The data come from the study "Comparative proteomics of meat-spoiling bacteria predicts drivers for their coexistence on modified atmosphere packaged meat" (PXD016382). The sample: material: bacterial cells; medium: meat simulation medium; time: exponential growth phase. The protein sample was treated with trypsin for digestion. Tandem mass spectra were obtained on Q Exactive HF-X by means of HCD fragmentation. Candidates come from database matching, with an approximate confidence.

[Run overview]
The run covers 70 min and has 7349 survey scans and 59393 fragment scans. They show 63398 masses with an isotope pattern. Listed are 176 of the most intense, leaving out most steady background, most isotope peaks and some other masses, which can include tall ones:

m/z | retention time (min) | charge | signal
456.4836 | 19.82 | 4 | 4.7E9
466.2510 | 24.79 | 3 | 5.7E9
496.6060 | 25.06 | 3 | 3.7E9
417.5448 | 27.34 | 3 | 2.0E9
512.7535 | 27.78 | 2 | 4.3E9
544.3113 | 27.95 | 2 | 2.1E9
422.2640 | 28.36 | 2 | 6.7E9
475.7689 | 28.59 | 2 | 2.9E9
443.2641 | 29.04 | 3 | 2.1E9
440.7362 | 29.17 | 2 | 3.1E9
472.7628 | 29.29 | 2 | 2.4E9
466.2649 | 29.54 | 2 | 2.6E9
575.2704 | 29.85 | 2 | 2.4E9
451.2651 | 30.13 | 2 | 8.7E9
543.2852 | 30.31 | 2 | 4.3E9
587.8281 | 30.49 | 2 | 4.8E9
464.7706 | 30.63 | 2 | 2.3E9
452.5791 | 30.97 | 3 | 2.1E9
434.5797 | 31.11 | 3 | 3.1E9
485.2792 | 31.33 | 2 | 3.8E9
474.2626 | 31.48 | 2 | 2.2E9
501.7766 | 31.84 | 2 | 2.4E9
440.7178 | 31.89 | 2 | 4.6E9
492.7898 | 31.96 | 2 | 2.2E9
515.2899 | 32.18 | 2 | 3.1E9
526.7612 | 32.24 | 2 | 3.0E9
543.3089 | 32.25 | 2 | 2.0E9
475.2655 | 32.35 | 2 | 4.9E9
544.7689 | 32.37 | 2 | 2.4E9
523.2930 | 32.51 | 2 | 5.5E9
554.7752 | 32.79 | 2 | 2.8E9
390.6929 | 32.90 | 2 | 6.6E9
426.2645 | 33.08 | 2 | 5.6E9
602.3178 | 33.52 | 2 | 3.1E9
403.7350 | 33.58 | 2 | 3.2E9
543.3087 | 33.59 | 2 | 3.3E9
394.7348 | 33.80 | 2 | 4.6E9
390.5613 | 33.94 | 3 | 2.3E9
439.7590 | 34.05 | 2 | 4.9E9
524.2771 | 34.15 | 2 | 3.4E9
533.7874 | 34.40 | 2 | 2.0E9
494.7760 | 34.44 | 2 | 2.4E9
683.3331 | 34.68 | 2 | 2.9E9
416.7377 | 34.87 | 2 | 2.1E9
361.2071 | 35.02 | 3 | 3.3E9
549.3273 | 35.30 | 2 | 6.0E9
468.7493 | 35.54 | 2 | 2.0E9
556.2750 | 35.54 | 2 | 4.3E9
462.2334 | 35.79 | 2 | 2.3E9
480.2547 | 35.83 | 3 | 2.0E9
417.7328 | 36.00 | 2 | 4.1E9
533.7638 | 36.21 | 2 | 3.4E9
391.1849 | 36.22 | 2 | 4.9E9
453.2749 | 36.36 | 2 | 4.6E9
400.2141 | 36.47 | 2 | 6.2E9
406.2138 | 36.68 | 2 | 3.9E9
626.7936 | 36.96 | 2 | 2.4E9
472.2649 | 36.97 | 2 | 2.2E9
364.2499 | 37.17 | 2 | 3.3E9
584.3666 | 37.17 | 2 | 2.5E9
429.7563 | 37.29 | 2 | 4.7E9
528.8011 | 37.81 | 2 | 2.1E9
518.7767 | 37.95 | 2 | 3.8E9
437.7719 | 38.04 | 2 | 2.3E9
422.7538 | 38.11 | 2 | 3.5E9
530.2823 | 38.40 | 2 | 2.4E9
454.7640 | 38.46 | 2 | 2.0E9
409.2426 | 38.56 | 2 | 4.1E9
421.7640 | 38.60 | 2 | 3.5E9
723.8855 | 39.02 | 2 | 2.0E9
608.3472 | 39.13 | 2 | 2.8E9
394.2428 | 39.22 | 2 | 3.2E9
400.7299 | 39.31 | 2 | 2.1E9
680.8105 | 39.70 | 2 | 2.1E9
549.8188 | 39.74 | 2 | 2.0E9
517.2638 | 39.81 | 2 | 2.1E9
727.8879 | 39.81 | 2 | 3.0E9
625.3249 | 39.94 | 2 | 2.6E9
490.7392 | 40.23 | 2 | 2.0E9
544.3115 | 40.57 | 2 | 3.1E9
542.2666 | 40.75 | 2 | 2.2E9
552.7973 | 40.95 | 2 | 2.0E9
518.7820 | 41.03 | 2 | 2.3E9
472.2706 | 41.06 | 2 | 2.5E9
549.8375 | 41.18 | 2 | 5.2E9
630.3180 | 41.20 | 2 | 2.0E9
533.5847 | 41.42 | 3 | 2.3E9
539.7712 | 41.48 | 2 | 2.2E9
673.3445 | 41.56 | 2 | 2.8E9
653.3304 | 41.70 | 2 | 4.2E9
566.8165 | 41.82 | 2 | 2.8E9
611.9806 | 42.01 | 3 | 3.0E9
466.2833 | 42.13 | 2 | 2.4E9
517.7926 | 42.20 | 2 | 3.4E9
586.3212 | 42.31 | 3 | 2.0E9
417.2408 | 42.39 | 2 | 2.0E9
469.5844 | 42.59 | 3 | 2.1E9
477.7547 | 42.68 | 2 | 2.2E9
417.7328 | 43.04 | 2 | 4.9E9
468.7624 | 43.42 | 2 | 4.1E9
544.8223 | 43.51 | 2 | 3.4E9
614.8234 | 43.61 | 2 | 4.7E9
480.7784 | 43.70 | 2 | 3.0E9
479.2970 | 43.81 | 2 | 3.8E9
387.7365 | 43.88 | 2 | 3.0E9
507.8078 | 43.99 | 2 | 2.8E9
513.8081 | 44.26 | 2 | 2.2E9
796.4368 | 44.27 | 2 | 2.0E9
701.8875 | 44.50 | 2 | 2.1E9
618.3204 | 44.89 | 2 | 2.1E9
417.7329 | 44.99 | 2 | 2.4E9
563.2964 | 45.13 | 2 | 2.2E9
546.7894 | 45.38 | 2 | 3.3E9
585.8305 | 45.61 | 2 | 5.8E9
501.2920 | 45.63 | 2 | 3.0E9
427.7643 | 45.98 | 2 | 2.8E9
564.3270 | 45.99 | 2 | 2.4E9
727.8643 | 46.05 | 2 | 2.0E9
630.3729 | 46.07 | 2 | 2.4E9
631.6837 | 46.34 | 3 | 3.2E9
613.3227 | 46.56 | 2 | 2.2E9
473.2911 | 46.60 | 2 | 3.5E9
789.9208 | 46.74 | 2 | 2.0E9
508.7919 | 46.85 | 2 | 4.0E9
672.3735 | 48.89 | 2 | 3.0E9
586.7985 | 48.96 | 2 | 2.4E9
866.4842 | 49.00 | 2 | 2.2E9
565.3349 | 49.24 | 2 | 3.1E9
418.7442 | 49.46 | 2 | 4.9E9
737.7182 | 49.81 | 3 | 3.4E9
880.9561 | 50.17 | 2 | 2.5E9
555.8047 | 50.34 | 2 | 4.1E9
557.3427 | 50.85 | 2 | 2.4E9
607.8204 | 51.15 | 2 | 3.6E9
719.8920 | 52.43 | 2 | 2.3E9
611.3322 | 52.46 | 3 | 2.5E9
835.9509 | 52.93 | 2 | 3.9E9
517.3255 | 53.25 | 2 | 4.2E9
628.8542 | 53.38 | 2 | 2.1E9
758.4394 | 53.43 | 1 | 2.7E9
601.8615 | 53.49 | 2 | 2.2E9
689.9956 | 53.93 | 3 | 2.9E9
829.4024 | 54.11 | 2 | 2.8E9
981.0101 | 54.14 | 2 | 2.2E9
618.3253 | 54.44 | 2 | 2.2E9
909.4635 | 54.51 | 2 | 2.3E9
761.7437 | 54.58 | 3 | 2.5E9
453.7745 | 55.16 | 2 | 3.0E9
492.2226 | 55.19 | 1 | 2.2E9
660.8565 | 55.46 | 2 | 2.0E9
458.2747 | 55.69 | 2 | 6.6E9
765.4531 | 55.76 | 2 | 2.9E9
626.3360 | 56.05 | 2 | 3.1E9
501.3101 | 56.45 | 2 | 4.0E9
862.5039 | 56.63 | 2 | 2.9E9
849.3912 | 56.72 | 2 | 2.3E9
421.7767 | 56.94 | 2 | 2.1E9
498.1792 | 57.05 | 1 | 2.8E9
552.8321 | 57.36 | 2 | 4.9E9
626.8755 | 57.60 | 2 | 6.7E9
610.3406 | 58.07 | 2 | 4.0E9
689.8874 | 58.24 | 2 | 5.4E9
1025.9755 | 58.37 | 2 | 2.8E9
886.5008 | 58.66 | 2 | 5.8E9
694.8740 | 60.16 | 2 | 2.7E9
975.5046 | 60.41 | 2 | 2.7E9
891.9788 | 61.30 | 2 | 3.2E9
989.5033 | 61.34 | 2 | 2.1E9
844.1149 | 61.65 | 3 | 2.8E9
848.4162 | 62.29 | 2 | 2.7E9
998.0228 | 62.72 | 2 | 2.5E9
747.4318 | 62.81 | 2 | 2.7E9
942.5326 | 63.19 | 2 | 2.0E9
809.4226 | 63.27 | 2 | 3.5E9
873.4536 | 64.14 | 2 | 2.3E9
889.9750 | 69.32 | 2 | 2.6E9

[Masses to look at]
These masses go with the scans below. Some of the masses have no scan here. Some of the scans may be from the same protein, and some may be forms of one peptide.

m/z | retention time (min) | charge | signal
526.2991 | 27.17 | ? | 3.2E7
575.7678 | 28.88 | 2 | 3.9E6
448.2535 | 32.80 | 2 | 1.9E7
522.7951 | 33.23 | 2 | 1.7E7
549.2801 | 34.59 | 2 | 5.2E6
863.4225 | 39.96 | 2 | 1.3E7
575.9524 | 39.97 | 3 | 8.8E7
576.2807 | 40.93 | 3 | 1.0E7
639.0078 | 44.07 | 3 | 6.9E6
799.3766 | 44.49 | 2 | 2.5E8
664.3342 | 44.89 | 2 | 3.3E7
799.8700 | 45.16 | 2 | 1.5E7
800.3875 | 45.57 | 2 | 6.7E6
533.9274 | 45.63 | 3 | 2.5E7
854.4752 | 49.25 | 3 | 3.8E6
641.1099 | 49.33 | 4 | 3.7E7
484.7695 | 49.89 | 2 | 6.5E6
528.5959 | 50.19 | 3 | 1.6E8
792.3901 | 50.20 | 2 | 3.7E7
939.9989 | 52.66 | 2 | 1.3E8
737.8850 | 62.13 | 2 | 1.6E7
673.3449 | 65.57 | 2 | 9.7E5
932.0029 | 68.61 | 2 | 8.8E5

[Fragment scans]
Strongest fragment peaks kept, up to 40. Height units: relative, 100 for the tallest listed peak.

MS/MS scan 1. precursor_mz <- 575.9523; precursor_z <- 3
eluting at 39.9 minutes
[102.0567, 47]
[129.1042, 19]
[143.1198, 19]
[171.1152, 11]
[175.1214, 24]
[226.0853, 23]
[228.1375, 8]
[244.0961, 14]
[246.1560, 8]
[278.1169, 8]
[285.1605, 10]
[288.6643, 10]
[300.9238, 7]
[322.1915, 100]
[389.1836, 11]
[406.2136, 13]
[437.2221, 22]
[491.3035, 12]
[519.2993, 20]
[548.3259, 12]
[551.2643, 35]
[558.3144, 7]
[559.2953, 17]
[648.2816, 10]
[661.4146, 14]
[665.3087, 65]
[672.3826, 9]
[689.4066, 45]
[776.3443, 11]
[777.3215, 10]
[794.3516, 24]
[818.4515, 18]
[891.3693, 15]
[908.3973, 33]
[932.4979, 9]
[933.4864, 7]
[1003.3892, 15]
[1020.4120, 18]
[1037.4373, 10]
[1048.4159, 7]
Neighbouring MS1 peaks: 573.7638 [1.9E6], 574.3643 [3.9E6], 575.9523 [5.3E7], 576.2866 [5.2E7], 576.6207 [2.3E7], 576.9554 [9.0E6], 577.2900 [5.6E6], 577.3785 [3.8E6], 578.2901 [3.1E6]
Likeliest peptide: KYNIGIENENNDFR
Match confidence: very high, 99%
From: Phosphatase PAP2 family protein (C122C_0762, A0A9Q3SYH9)
Fragment ions: imm(E) (102.0567); int(IG-CO) (143.1198); int(IG) (171.1152); y1 (175.1214); int(EN-H2O) (226.0853); int(NI) (228.1375); int(EN) (244.0961); int(YN) (278.1169); int(NIG) (285.1605); b5++ (288.6643); y2 (322.1915); b3-NH3 (389.1836); b3 (406.2136); y3 (437.2221); a4 (491.3035); b4 (519.2993); y4 (551.2643); b5-H2O (558.3144); b5-NH3 (559.2953); y5-NH3 (648.2816); a6 (661.4146); y5 (665.3087); b6-NH3 (672.3826); b6 (689.4066); y6-H2O (776.3443); y6-NH3 (777.3215); y6 (794.3516); b7 (818.4515); y7-NH3 (891.3693); y7 (908.3973); b8 (932.4979); y8-NH3 (1020.4120); y8 (1037.4373)

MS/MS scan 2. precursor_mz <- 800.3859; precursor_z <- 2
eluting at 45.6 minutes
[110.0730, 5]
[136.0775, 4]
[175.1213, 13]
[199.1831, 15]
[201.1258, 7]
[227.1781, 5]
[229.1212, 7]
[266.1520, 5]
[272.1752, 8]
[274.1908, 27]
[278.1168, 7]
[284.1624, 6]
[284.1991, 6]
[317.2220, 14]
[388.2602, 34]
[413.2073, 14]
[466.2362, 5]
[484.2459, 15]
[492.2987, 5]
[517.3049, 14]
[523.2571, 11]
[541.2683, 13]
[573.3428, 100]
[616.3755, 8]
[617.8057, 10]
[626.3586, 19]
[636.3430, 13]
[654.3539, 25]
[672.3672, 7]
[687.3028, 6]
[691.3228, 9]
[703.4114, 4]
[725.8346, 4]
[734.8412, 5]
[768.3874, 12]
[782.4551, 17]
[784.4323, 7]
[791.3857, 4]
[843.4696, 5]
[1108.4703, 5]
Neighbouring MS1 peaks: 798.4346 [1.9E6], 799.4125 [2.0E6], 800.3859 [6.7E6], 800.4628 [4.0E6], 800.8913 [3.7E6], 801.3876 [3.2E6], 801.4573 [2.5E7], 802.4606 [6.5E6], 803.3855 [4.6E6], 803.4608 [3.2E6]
Likeliest peptide: LIGAHFVEN[+0.9840]HDM[+15.9949]SL
Match confidence: moderate, 65%
From: Phosphatase PAP2 family protein (C122C_0762, A0A9Q3SYH9), if the peptide is right
Fragment ions: imm(H) (110.0730); a2 (199.1831); y2-H2O (201.1258); b2 (227.1781); b3 (284.1991); b5 (492.2987); b11++ (617.8057); y12++ (687.3028); b12++ (691.3228); b13-H2O++ (725.8346); b13++ (734.8412); parent-CH4SO++ (768.3874); parent-H2O++ (791.3857); y9 (1108.4703)

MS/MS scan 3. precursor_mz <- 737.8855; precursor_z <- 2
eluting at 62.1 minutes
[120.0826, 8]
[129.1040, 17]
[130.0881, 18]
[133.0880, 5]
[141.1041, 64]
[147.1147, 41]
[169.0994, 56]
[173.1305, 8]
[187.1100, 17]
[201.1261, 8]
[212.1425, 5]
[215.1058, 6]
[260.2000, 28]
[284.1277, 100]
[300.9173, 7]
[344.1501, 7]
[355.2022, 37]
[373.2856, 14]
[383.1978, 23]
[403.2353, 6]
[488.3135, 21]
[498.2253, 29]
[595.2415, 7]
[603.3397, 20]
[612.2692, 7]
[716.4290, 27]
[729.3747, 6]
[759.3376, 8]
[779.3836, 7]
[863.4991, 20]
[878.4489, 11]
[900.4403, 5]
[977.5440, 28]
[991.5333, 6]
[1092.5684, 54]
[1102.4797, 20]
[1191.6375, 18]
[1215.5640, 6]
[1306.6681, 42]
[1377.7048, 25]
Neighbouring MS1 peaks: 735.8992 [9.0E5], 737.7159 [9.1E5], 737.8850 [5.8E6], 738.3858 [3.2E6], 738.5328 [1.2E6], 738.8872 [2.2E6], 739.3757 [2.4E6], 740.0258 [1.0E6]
Likeliest peptide: LKDESNANDDILK
Match confidence: high, 90%
From: PTS system sucrose-specific EIIBCA component (MX635_07075, A0AAW8R8N1, Carnobacterium divergens)
Fragment ions: y1-H2O (129.1040); y1-NH3 (130.0881); y1 (147.1147); y2 (260.2000); y3 (373.2856); y4 (488.3135); y5 (603.3397); parent-NH3++ (729.3747); b10 (1102.4797); b11 (1215.5640)
Probably mixed in: LGEHNIDVLEGNEQFINAAK (3+, m/z 737.72): y4 (403.2353); b7 (779.3836); b8 (878.4489); b9 (991.5333)

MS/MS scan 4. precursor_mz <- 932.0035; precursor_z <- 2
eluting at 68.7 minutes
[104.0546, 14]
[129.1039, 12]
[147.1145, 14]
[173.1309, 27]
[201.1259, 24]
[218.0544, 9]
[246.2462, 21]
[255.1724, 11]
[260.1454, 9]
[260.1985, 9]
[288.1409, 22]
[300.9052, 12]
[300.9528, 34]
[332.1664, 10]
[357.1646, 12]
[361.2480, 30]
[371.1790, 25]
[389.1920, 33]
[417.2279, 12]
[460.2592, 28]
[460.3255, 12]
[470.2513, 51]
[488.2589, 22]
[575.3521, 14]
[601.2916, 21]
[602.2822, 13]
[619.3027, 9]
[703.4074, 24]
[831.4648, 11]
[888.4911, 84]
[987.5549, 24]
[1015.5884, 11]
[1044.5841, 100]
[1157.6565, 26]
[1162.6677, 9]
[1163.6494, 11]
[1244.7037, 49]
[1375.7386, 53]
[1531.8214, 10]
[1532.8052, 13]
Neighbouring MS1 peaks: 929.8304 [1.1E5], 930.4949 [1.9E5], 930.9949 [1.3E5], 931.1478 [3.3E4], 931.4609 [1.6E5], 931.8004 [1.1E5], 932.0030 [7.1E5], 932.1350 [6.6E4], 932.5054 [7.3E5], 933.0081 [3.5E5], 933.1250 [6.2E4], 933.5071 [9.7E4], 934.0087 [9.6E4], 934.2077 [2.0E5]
Likeliest peptide: SIMGVMSLGVGQGADVTIK
Match confidence: very high, 99%
From: Phosphocarrier protein HPr (C122C_1482, A0A9Q3SU23)
Fragment ions: imm(M) (104.0546); y1-H2O (129.1039); y1 (147.1145); a2 (173.1309); b2 (201.1259); y2 (260.1985); int(MGV) (288.1409); b3 (332.1664); y3 (361.2480); b4-H2O (371.1790); b4 (389.1920); y4 (460.3255); b5-H2O (470.2513); b5 (488.2589); y5 (575.3521); b6-H2O (601.2916); b6 (619.3027); y7 (703.4074); y8 (831.4648); y9 (888.4911); y10 (987.5549); y11 (1044.5841); y12 (1157.6565); y13 (1244.7037); y14 (1375.7386); y16 (1531.8214)

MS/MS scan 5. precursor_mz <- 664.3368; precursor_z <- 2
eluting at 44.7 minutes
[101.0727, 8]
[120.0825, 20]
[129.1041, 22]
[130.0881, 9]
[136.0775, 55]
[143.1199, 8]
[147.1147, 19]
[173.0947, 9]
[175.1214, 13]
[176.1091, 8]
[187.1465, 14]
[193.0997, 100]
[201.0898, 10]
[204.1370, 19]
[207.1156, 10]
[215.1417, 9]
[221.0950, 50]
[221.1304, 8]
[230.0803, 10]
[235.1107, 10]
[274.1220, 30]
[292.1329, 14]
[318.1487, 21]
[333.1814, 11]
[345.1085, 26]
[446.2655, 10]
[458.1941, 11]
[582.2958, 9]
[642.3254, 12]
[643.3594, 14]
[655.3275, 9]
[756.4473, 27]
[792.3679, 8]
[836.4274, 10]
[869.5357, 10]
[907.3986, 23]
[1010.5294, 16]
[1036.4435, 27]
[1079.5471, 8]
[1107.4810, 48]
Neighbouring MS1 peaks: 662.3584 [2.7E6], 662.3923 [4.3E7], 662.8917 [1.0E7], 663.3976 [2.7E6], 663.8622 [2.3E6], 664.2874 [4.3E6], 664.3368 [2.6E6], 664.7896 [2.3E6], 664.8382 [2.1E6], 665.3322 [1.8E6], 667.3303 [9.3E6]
Likeliest peptide: FTS[-18.0106]DVTLSYQGK
Match confidence: very low, 20%
Not ruled out: FT[-18.0106]SDVTLSYQGK, very low, 10%
From: Phosphocarrier protein HPr (C122C_1482, A0A9Q3SU23), if the peptide is right
Fragment ions (top candidate): imm(Q) (101.0727); imm(F) (120.0825); y1-H2O (129.1041); y1-NH3 (130.0881); imm(Y) (136.0775); y1 (147.1147); y2 (204.1370); a2 (221.1304); b3 (318.1487); y5 (582.2958); parent-H2O++ (655.3275); y9 (1010.5294); y10 (1079.5471)

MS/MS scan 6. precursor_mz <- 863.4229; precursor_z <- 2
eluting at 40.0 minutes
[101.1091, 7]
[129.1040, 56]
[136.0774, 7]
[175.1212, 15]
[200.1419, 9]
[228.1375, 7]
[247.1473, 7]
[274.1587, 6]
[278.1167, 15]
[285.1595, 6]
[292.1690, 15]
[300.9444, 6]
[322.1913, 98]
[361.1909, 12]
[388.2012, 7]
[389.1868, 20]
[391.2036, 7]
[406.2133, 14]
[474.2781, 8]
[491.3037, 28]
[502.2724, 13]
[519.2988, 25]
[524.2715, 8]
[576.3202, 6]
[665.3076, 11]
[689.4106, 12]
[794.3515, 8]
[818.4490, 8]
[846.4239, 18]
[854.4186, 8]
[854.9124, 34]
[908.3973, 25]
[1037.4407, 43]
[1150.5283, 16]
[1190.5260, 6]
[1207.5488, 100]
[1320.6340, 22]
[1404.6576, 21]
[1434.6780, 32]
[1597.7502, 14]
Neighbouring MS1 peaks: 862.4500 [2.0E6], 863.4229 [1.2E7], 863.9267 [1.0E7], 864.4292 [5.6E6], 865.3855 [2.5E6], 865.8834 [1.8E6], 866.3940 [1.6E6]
The same neutral mass as scan 1, at another charge and at about the same time. Shared peaks include that scan's b6, b7, y1, y2, y5, y6, y7 and y8.
Likeliest peptide: KYNIGIENENNDFR
Match confidence: very high, 99%
From: Phosphatase PAP2 family protein (C122C_0762, A0A9Q3SYH9)
Fragment ions: a1 (101.1091); imm(Y) (136.0774); y1 (175.1212); int(NI-CO) (200.1419); int(NI) (228.1375); b2-H2O (274.1587); int(YN) (278.1167); int(NIG) (285.1595); b2 (292.1690); y2 (322.1913); b3-H2O (388.2012); b3-NH3 (389.1868); int(YNI) (391.2036); b3 (406.2133); a4 (491.3037); b4-NH3 (502.2724); b4 (519.2988); b5 (576.3202); y5 (665.3076); b6 (689.4106); y6 (794.3515); b7 (818.4490); parent-H2O++ (854.4186); parent-NH3++ (854.9124); y7 (908.3973); y8 (1037.4407); y9 (1150.5283); y10-NH3 (1190.5260); y10 (1207.5488); y11 (1320.6340); b12 (1404.6576); y12 (1434.6780); y13 (1597.7502)

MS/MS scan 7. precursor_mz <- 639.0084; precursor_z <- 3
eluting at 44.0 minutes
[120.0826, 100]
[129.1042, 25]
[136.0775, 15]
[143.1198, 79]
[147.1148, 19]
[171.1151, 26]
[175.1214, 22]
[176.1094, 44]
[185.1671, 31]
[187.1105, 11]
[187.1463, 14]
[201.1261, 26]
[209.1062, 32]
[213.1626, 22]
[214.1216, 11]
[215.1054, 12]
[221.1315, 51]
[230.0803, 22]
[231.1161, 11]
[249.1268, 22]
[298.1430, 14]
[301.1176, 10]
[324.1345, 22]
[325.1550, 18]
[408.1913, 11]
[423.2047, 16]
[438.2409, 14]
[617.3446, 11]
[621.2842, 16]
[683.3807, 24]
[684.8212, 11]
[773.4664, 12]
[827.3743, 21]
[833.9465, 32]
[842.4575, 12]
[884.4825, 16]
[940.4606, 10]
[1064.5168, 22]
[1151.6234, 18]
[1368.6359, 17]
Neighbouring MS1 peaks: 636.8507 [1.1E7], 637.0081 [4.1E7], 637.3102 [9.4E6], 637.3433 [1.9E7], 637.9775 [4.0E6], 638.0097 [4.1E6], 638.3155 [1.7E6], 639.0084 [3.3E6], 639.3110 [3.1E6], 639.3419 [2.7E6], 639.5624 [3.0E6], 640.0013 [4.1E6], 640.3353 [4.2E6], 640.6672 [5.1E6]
Likeliest peptide: FTSDVTLSYQGKDVNLK
Match confidence: high, 90%
From: Phosphocarrier protein HPr (C122C_1482, A0A9Q3SU23)
Fragment ions: imm(F) (120.0826); y1-H2O (129.1042); imm(Y) (136.0775); y1 (147.1148); a2 (221.1315); b2-H2O (231.1161); b2 (249.1268); y12++ (683.3807); y7 (773.4664); y15++ (833.9465); y10 (1151.6234)

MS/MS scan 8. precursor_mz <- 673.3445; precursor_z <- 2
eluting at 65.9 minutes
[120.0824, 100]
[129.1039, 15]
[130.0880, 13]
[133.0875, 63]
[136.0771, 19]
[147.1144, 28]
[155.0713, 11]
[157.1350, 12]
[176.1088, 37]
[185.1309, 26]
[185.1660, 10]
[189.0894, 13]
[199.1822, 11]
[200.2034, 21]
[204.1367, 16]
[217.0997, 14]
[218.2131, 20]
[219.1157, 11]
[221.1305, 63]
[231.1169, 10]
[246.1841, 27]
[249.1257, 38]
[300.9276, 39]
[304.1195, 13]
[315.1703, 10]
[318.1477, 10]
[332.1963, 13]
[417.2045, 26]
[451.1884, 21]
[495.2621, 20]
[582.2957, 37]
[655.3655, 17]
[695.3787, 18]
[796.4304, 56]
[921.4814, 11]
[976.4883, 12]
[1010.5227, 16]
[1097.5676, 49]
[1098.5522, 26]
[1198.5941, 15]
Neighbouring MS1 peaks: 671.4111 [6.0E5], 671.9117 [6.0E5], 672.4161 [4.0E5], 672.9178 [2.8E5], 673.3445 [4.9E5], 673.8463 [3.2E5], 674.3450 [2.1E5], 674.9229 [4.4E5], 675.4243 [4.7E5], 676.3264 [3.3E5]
Compared with scan 7, this peptide measures about 569.33 Da lighter. Shared peaks include that scan's b2 and y1. Moved by the same mass: that scan's y7 to 204.1367 (y2 here), y10 to 582.2957 (y5 here).
Likeliest peptide: FTSDVTLSYQGK
Match confidence: very high, 99%
From: Phosphocarrier protein HPr (C122C_1482, A0A9Q3SU23)
Fragment ions: imm(F) (120.0824); y1-H2O (129.1039); y1-NH3 (130.0880); imm(Y) (136.0771); y1 (147.1144); int(TS) (189.0894); y2 (204.1367); a2 (221.1305); b2-H2O (231.1169); b2 (249.1257); int(TSD) (304.1195); y3-NH3 (315.1703); b3-H2O (318.1477); y3 (332.1963); b4 (451.1884); y4 (495.2621); y5 (582.2957); y6 (695.3787); y7 (796.4304); y9 (1010.5227); y10 (1097.5676); y11 (1198.5941)

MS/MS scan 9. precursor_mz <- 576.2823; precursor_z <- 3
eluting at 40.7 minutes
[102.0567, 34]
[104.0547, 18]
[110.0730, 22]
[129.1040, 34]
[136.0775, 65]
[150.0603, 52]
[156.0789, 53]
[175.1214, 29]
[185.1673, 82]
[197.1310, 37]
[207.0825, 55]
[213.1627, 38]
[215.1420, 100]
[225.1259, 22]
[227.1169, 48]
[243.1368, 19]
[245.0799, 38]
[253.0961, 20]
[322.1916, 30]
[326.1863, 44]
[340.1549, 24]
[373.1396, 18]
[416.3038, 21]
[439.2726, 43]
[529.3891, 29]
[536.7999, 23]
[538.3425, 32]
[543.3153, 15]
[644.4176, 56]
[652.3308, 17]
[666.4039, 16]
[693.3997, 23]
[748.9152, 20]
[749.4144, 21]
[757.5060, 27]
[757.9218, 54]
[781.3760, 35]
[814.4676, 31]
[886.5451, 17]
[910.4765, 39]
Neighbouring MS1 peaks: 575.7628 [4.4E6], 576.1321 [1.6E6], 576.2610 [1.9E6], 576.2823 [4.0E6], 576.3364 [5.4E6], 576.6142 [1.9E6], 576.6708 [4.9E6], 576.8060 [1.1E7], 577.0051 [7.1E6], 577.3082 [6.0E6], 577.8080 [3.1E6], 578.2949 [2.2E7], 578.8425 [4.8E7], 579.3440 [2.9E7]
Likeliest peptide: unidentified

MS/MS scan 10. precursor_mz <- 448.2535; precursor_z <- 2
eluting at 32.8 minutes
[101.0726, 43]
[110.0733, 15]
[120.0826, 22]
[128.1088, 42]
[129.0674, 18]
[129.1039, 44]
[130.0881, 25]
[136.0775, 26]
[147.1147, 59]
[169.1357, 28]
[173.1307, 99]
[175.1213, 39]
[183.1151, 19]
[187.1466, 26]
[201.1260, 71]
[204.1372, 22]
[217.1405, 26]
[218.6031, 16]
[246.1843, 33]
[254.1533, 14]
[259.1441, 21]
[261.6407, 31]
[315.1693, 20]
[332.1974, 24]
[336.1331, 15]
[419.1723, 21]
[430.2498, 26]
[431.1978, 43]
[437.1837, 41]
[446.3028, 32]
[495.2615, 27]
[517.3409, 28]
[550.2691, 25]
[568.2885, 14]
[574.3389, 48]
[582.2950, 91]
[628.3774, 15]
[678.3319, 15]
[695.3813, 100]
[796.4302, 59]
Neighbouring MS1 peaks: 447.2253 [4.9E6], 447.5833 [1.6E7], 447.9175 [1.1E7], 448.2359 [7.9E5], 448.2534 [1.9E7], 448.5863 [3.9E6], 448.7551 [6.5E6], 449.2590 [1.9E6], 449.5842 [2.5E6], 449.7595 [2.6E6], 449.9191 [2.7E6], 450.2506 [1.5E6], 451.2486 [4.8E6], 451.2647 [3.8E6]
Relative to scan 8, the neutral mass is about 450.18 Da lighter. Recurring here: that scan's y1, y2, y3, y4, y5, y6 and y7.
Likeliest peptide: VTLSYQGK
Match confidence: very high, 99%
From: Phosphocarrier protein HPr (C122C_1482, A0A9Q3SU23)
Fragment ions: imm(Q) (101.0726); y1-H2O (129.1039); y1-NH3 (130.0881); imm(Y) (136.0775); y1 (147.1147); a2 (173.1307); b2-H2O (183.1151); b2 (201.1260); y2 (204.1372); y3-NH3 (315.1693); y3 (332.1974); y4 (495.2615); y5 (582.2950); y6 (695.3813); y7 (796.4302)

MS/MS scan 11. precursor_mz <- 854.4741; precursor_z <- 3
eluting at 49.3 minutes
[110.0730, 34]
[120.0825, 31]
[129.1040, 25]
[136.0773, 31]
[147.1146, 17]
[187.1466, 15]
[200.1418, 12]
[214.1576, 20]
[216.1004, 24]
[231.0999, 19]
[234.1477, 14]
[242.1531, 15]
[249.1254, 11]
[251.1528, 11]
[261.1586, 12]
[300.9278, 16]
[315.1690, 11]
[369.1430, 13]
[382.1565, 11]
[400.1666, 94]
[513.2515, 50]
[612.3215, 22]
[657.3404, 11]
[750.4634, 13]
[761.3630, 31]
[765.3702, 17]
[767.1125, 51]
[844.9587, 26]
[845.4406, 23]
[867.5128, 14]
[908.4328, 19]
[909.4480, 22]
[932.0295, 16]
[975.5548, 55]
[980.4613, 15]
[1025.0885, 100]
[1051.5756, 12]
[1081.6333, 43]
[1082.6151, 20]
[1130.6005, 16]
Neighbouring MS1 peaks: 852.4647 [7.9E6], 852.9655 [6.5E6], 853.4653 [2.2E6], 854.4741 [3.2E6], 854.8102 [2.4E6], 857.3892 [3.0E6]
Likeliest peptide: unidentified

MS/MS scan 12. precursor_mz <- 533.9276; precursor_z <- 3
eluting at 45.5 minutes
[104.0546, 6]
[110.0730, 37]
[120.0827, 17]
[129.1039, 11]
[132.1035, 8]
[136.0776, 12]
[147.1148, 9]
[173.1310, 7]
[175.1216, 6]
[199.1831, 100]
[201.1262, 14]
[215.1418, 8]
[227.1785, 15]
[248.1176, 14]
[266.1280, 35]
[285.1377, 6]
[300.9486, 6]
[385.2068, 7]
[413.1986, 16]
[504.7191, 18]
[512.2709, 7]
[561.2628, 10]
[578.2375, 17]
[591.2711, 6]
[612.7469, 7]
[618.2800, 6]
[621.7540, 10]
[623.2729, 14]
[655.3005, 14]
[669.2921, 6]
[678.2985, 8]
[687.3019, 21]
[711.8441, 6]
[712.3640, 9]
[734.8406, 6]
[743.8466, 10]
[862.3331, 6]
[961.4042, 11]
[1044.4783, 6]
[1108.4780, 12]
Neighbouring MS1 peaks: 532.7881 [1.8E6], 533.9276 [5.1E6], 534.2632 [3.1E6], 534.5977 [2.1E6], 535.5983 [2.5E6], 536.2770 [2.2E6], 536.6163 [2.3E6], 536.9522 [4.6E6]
Likeliest peptide: LIGAHFVEN[+0.9840]HDM[+15.9949]SL
Match confidence: high, 90%
From: Phosphatase PAP2 family protein (C122C_0762, A0A9Q3SYH9)
Fragment ions: imm(M) (104.0546); imm(H) (110.0730); imm(F) (120.0827); y1 (132.1035); a2 (199.1831); y2-H2O (201.1262); b2 (227.1785); int(GAH) (266.1280); int(HF) (285.1377); int(GAHF) (413.1986); y10-CH4SO++ (591.2711); y10++ (623.2729); y12-CH4SO++ (655.3005); y6-CH4SO (669.2921); y12-H2O++ (678.2985); y12++ (687.3019); y13-CH4SO++ (711.8441); b13++ (734.8406); y13++ (743.8466); y7 (862.3331); y8 (961.4042); y9-CH4SO (1044.4783); y9 (1108.4780)

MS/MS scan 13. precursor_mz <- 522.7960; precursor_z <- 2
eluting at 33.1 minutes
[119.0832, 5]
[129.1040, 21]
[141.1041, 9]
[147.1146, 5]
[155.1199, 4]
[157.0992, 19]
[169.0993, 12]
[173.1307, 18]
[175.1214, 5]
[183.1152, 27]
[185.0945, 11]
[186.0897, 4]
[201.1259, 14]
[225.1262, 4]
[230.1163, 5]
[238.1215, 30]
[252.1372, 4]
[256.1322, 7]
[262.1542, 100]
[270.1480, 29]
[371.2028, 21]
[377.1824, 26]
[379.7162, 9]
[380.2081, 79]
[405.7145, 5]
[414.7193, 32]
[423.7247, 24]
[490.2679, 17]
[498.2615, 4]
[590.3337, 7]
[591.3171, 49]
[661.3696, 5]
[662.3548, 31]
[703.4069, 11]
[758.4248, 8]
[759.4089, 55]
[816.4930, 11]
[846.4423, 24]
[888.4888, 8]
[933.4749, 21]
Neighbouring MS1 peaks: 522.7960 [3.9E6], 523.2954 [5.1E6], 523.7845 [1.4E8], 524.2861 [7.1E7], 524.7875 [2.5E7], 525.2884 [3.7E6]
Likeliest peptide: GVGQGADVTIK
Match confidence: low, 40%
From: Phosphocarrier protein HPr (C122C_1482, A0A9Q3SU23), if the peptide is right
Fragment ions: a2 (129.1040); y1 (147.1146); b2 (157.0992); y7 (703.4069); y9 (888.4888)

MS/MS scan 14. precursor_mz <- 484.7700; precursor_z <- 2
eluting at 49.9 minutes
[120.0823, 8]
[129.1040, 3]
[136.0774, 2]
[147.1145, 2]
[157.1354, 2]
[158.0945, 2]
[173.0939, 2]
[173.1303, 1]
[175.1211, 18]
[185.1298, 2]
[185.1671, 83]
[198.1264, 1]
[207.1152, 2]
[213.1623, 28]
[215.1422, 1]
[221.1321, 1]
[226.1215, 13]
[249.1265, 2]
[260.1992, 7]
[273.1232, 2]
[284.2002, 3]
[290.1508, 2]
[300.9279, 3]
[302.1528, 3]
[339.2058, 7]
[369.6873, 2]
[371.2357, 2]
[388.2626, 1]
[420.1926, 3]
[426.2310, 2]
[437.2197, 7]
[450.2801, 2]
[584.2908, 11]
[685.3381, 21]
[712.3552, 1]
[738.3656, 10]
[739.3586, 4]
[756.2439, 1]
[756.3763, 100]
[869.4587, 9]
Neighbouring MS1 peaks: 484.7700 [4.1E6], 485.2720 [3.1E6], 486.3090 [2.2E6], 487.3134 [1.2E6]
Likeliest peptide: VIATFFDR
Match confidence: very high, 99%
From: Phosphatase PAP2 family protein (C122C_0762, A0A9Q3SYH9)
Fragment ions: imm(F) (120.0823); int(IA-CO) (157.1354); y1-NH3 (158.0945); int(AT) (173.0939); y1 (175.1211); int(IA) (185.1298); a2 (185.1671); b2 (213.1623); int(TF-CO) (221.1321); int(TF) (249.1265); y2-NH3 (273.1232); b3 (284.2002); y2 (290.1508); y6-H2O++ (369.6873); y3-NH3 (420.1926); y7-H2O++ (426.2310); y3 (437.2197); y4 (584.2908); y5 (685.3381); y6-H2O (738.3656); y6 (756.3763); y7 (869.4587)

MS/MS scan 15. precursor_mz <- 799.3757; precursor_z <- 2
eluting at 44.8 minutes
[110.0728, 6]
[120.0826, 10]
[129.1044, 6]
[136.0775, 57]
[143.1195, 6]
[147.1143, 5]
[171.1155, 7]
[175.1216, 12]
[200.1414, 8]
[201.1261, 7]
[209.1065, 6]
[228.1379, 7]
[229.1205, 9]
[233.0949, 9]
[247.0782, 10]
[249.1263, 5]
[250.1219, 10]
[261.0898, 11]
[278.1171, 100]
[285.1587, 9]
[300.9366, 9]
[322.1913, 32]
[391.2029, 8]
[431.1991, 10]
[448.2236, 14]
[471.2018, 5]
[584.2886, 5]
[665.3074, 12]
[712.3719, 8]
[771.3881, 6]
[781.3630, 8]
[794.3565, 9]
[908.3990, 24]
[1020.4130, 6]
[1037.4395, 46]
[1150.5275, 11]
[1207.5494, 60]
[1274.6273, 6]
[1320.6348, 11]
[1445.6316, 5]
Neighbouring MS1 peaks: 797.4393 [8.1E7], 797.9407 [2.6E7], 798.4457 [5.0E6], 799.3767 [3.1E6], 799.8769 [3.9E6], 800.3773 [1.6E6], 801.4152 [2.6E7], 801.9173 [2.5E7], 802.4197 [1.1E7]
Against scan 6, this peptide measures about 128.09 Da lighter. The peaks in common include that scan's y2, y5, y6, y7, y8, y9, y10 and y11. Shifted by that mass: scan 6's b3 to 278.1171 (b2 here), b4 to 391.2029 (b3 here), b5 to 448.2236 (b4 here).
Likeliest peptide: YNIGIENENNDFR
Match confidence: very high, 99%
From: Phosphatase PAP2 family protein (C122C_0762, A0A9Q3SYH9)
Fragment ions: imm(F) (120.0826); imm(Y) (136.0775); int(IG-CO) (143.1195); int(IG) (171.1155); y1 (175.1216); int(NI-CO) (200.1414); int(NI) (228.1379); a2 (250.1219); b2-NH3 (261.0898); b2 (278.1171); int(NIG) (285.1587); y2 (322.1913); b3 (391.2029); b4-NH3 (431.1991); b4 (448.2236); y5 (665.3074); y6 (794.3565); y7 (908.3990); y8-NH3 (1020.4130); y8 (1037.4395); y9 (1150.5275); y10 (1207.5494); y11 (1320.6348)

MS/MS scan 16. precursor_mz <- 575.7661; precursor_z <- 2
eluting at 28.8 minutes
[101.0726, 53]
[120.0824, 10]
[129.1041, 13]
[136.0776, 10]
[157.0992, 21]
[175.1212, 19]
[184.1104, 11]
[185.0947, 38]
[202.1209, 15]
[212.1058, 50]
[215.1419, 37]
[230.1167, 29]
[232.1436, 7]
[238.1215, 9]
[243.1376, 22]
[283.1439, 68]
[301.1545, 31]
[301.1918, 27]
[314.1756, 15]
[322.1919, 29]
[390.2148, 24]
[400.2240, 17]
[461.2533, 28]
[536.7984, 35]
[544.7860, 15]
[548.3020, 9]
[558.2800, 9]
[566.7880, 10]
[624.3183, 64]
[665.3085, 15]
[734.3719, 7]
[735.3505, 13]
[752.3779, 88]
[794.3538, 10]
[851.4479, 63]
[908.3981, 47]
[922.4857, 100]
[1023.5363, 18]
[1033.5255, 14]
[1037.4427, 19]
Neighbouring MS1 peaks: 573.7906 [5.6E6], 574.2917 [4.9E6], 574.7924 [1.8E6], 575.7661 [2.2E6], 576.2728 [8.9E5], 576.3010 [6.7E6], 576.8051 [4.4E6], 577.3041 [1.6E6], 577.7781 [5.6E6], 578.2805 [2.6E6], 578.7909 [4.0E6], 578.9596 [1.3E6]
Relative to scan 15, this peptide measures about 447.22 Da lighter. Shared peaks include that scan's y1, y2, y5, y6, y7 and y8.
Likeliest peptide: IENENNDFR
Match confidence: very high, 99%
From: Phosphatase PAP2 family protein (C122C_0762, A0A9Q3SYH9)
Fragment ions: imm(F) (120.0824); y1 (175.1212); a2 (215.1419); b2 (243.1376); y2 (322.1919); y5 (665.3085); y6 (794.3538); y7 (908.3981); y8 (1037.4427)

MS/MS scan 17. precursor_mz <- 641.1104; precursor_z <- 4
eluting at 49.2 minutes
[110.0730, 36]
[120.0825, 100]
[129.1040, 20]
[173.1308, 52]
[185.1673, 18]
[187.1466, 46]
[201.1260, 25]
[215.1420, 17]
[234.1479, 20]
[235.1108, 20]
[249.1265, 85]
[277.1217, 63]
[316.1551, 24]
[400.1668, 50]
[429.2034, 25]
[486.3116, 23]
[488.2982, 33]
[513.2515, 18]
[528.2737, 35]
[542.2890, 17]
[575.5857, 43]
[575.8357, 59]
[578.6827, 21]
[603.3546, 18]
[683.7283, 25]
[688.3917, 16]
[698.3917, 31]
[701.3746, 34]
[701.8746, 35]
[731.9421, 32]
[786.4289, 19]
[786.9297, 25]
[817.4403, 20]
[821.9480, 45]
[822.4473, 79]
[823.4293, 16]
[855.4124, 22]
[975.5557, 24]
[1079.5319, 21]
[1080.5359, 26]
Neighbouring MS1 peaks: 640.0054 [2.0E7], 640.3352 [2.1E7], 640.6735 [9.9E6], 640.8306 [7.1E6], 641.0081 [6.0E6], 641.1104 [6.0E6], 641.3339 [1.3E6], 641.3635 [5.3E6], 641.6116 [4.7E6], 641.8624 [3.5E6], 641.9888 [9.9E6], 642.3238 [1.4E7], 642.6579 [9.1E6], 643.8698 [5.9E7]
Likeliest peptide: no confident match

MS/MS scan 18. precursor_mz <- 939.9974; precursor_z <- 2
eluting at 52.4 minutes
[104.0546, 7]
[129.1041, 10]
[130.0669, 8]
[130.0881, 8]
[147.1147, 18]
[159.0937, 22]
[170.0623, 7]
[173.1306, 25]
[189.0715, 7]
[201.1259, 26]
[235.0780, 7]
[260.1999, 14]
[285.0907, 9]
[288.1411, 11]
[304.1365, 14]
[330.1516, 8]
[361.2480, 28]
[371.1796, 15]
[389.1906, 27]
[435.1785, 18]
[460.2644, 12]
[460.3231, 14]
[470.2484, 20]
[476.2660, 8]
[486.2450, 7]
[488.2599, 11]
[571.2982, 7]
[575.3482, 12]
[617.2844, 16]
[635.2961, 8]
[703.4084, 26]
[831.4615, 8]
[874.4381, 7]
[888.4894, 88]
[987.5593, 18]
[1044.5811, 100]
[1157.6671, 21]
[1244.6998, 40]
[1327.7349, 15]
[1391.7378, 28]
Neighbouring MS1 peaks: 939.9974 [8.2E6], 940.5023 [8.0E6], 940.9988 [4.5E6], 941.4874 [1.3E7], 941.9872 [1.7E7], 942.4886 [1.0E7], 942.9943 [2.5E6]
Compared with scan 4, the neutral mass is about 15.99 Da heavier. The peaks in common include that scan's y5, y7, y8, y9, y10, y11, y12 and y13. Shifted by that mass: that scan's b6 to 635.2961, y14 to 1391.7378.
Likeliest peptide: SIMGVM[+15.9949]SLGVGQGADVTIK
Match confidence: very high, 99%
From: Phosphocarrier protein HPr (C122C_1482, A0A9Q3SU23)
Fragment ions: imm(M) (104.0546); y1-H2O (129.1041); y1-NH3 (130.0881); y1 (147.1147); a2 (173.1306); int(MG) (189.0715); b2 (201.1259); int(M[+15.9949]S) (235.0780); y2 (260.1999); int(MGV) (288.1411); int(GVM[+15.9949]) (304.1365); y3 (361.2480); b4-H2O (371.1796); b4 (389.1906); int(MGVM[+15.9949]) (435.1785); a5 (460.2644); y4 (460.3231); b5-H2O (470.2484); b5 (488.2599); b6-CH4SO (571.2982); y5 (575.3482); b6-H2O (617.2844); b6 (635.2961); y7 (703.4084); y8 (831.4615); y9 (888.4894); y10 (987.5593); y11 (1044.5811); y12 (1157.6671); y13 (1244.6998); y14-CH4SO (1327.7349); y14 (1391.7378)

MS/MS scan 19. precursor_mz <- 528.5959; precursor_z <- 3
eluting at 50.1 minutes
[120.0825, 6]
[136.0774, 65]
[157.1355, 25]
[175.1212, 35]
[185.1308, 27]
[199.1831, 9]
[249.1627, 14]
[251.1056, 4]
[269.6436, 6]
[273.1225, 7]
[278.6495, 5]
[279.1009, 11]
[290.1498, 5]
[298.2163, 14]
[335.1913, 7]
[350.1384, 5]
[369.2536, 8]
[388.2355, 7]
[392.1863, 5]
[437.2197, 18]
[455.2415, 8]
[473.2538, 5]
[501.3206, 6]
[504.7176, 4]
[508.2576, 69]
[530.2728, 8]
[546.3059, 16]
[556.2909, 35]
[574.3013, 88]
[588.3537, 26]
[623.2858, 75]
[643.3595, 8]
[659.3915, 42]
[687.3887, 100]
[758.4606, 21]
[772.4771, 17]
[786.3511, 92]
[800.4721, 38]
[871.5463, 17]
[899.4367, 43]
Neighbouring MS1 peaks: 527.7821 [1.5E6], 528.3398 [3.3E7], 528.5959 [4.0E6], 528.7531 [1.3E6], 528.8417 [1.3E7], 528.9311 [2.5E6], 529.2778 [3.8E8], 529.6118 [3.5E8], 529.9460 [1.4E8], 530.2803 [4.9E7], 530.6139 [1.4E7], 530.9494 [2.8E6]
Likeliest peptide: LIGAHFVEN[+0.9840]HDMSL
Match confidence: very low, 35%
From: Phosphatase PAP2 family protein (C122C_0762, A0A9Q3SYH9), if the peptide is right
Fragment ions: imm(F) (120.0825); a2 (199.1831); y6-H2O++ (350.1384)

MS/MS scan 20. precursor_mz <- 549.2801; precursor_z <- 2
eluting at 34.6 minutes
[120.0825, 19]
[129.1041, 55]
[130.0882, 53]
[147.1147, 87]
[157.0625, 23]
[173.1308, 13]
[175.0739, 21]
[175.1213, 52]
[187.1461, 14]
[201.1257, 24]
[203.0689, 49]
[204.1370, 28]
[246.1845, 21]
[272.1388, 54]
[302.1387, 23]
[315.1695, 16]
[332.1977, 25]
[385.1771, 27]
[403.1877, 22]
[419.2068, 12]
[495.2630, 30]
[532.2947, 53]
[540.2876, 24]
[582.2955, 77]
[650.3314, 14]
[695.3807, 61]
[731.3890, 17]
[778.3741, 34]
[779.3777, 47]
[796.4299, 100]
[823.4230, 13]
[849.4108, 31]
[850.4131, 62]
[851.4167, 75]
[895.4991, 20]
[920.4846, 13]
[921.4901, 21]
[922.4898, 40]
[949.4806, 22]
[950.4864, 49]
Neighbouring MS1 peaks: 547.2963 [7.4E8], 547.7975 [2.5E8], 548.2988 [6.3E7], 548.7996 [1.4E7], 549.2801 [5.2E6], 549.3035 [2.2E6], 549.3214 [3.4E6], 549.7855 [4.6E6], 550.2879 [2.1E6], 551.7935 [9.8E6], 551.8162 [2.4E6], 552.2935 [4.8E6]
Compared with scan 10, this peptide measures about 202.05 Da heavier. The peaks in common include scan 10's y1, y2, y3, y4, y5, y6 and y7. Shifted by that mass: that scan's b2 to 403.1877 (b4 here).
Likeliest peptide: SDVTLSYQGK
Match confidence: high, 90%
From: Phosphocarrier protein HPr (C122C_1482, A0A9Q3SU23)
Fragment ions: y1-H2O (129.1041); y1-NH3 (130.0882); y1 (147.1147); int(VT-CO) (173.1308); a2 (175.0739); int(VT) (201.1257); b2 (203.0689); y2 (204.1370); b3 (302.1387); y3-NH3 (315.1695); y3 (332.1977); b4-H2O (385.1771); b4 (403.1877); y4 (495.2630); y5 (582.2955); y6 (695.3807); y7 (796.4299); y8 (895.4991)

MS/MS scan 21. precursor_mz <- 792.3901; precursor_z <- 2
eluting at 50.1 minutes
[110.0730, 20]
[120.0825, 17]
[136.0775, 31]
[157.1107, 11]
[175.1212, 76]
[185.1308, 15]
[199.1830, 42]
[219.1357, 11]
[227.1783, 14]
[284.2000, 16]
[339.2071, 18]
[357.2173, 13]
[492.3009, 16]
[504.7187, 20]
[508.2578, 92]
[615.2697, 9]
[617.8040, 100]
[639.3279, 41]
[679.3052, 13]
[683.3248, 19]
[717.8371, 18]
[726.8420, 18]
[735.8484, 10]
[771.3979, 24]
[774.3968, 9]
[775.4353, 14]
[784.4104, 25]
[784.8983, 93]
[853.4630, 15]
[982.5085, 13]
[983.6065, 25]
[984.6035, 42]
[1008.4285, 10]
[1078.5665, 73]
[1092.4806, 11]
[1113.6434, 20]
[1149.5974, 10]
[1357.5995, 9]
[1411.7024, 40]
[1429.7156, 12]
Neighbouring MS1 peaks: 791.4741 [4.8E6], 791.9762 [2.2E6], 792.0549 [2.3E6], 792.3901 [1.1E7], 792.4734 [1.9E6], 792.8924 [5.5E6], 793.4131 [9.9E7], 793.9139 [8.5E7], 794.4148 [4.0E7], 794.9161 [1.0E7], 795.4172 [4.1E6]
Against scan 12, the neutral mass is about 16.00 Da lighter. Shared peaks include scan 12's b2. Shifted by that mass, divided by the ion's charge: scan 12's b13++ to 726.8420, y9 to 1092.4806, y10++ to 615.2697, y12++ to 679.3052, y13++ to 735.8484.
Likeliest peptide: LIGAHFVEN[+0.9840]HDMSL
Match confidence: high, 95%
From: Phosphatase PAP2 family protein (C122C_0762, A0A9Q3SYH9)
Fragment ions: imm(H) (110.0730); imm(F) (120.0825); a2 (199.1830); y2 (219.1357); b2 (227.1783); b3 (284.2000); b5 (492.3009); y10++ (615.2697); b11++ (617.8040); y12++ (679.3052); b12++ (683.3248); b13-H2O++ (717.8371); b13++ (726.8420); y13++ (735.8484); b9 (982.5085); y9 (1092.4806); y12 (1357.5995)

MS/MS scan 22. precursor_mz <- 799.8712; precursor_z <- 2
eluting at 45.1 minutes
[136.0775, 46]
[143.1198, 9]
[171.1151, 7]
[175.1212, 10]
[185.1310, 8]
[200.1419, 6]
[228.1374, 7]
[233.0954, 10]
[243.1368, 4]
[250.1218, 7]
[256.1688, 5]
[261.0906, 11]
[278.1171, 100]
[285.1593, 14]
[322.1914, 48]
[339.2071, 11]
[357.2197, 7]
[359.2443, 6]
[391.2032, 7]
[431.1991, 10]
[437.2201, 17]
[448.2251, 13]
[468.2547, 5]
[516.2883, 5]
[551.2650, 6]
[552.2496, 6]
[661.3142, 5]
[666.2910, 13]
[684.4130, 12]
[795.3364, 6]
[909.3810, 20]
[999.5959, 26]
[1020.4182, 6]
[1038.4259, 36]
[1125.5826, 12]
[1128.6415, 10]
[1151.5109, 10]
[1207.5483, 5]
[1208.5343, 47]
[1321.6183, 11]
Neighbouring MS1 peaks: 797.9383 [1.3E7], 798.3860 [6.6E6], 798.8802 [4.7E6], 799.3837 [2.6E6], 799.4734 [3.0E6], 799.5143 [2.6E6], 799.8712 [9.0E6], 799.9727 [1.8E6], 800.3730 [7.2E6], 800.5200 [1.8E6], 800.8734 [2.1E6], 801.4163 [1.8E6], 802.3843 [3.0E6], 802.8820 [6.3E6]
Relative to scan 15, the neutral mass is about 0.99 Da heavier. Recurring here: scan 15's b2, b3, b4, y1 and y2. Moved by the same mass: scan 15's y5 to 666.2910, y6 to 795.3364, y7 to 909.3810, y8 to 1038.4259, y9 to 1151.5109.
Likeliest peptide: YNIGIENENN[+0.9840]DFR
Match confidence: moderate, 70%
Not ruled out: YNIGIENEN[+0.9840]NDFR, very low, 30%
From: Phosphatase PAP2 family protein (C122C_0762, A0A9Q3SYH9)
Fragment ions (top candidate): imm(Y) (136.0775); int(IG-CO) (143.1198); int(IG) (171.1151); y1 (175.1212); int(NI-CO) (200.1419); int(NI) (228.1374); int(IE) (243.1368); a2 (250.1218); b2-NH3 (261.0906); b2 (278.1171); int(NIG) (285.1593); y2 (322.1914); b3 (391.2032); b4-NH3 (431.1991); y3 (437.2201); b4 (448.2251); y4 (552.2496); y11++ (661.3142); y5 (666.2910); y6 (795.3364); y7 (909.3810); y8-H2O (1020.4182); y8 (1038.4259); y9 (1151.5109); y10 (1208.5343); y11 (1321.6183)

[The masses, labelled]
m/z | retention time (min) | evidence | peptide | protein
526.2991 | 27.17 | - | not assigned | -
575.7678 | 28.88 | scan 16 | IENENNDFR | Phosphatase PAP2 family protein (A0A9Q3SYH9)
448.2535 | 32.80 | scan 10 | VTLSYQGK | Phosphocarrier protein HPr (A0A9Q3SU23)
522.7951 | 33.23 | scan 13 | GVGQGADVTIK (only a guess) | Phosphocarrier protein HPr (A0A9Q3SU23), if the peptide is right
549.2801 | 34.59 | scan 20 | SDVTLSYQGK | Phosphocarrier protein HPr (A0A9Q3SU23)
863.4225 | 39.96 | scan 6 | KYNIGIENENNDFR | Phosphatase PAP2 family protein (A0A9Q3SYH9)
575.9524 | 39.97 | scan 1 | KYNIGIENENNDFR | Phosphatase PAP2 family protein (A0A9Q3SYH9)
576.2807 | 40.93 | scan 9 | not assigned | -
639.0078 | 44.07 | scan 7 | FTSDVTLSYQGKDVNLK | Phosphocarrier protein HPr (A0A9Q3SU23)
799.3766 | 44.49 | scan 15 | YNIGIENENNDFR | Phosphatase PAP2 family protein (A0A9Q3SYH9)
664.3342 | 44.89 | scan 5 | FTS[-18.0106]DVTLSYQGK (only a guess) | Phosphocarrier protein HPr (A0A9Q3SU23), if the peptide is right
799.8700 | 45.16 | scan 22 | YNIGIENENN[+0.9840]DFR (site uncertain) | Phosphatase PAP2 family protein (A0A9Q3SYH9)
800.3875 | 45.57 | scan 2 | LIGAHFVEN[+0.9840]HDM[+15.9949]SL (uncertain) | Phosphatase PAP2 family protein (A0A9Q3SYH9), if the peptide is right
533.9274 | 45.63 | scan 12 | LIGAHFVEN[+0.9840]HDM[+15.9949]SL | Phosphatase PAP2 family protein (A0A9Q3SYH9)
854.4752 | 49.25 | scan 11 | not assigned | -
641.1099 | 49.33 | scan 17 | not assigned | -
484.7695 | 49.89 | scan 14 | VIATFFDR | Phosphatase PAP2 family protein (A0A9Q3SYH9)
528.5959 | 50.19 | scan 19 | LIGAHFVEN[+0.9840]HDMSL (only a guess) | Phosphatase PAP2 family protein (A0A9Q3SYH9), if the peptide is right
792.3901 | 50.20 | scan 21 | LIGAHFVEN[+0.9840]HDMSL | Phosphatase PAP2 family protein (A0A9Q3SYH9)
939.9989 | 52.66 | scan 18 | SIMGVM[+15.9949]SLGVGQGADVTIK | Phosphocarrier protein HPr (A0A9Q3SU23)
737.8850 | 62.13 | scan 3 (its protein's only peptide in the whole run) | LKDESNANDDILK | PTS system sucrose-specific EIIBCA component (A0AAW8R8N1) (rests on one peptide)
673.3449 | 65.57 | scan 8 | FTSDVTLSYQGK | Phosphocarrier protein HPr (A0A9Q3SU23)
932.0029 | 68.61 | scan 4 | SIMGVMSLGVGQGADVTIK | Phosphocarrier protein HPr (A0A9Q3SU23)

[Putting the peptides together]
- Scans 1, 6, 12, 14, 15, 16, 21 and 22: 5 peptides of Phosphatase PAP2 family protein (C122C_0762, A0A9Q3SYH9). These scans cover residues 12-25, 46-53 and 320-333 of its 333 residues. Scans 2 and 19 may belong here too.
- Scans 4, 7, 8, 10, 18 and 20: 5 peptides of Phosphocarrier protein HPr (C122C_1482, A0A9Q3SU23). These scans cover residues 30-65 of its 89 residues. Scans 5 and 13 may belong here too.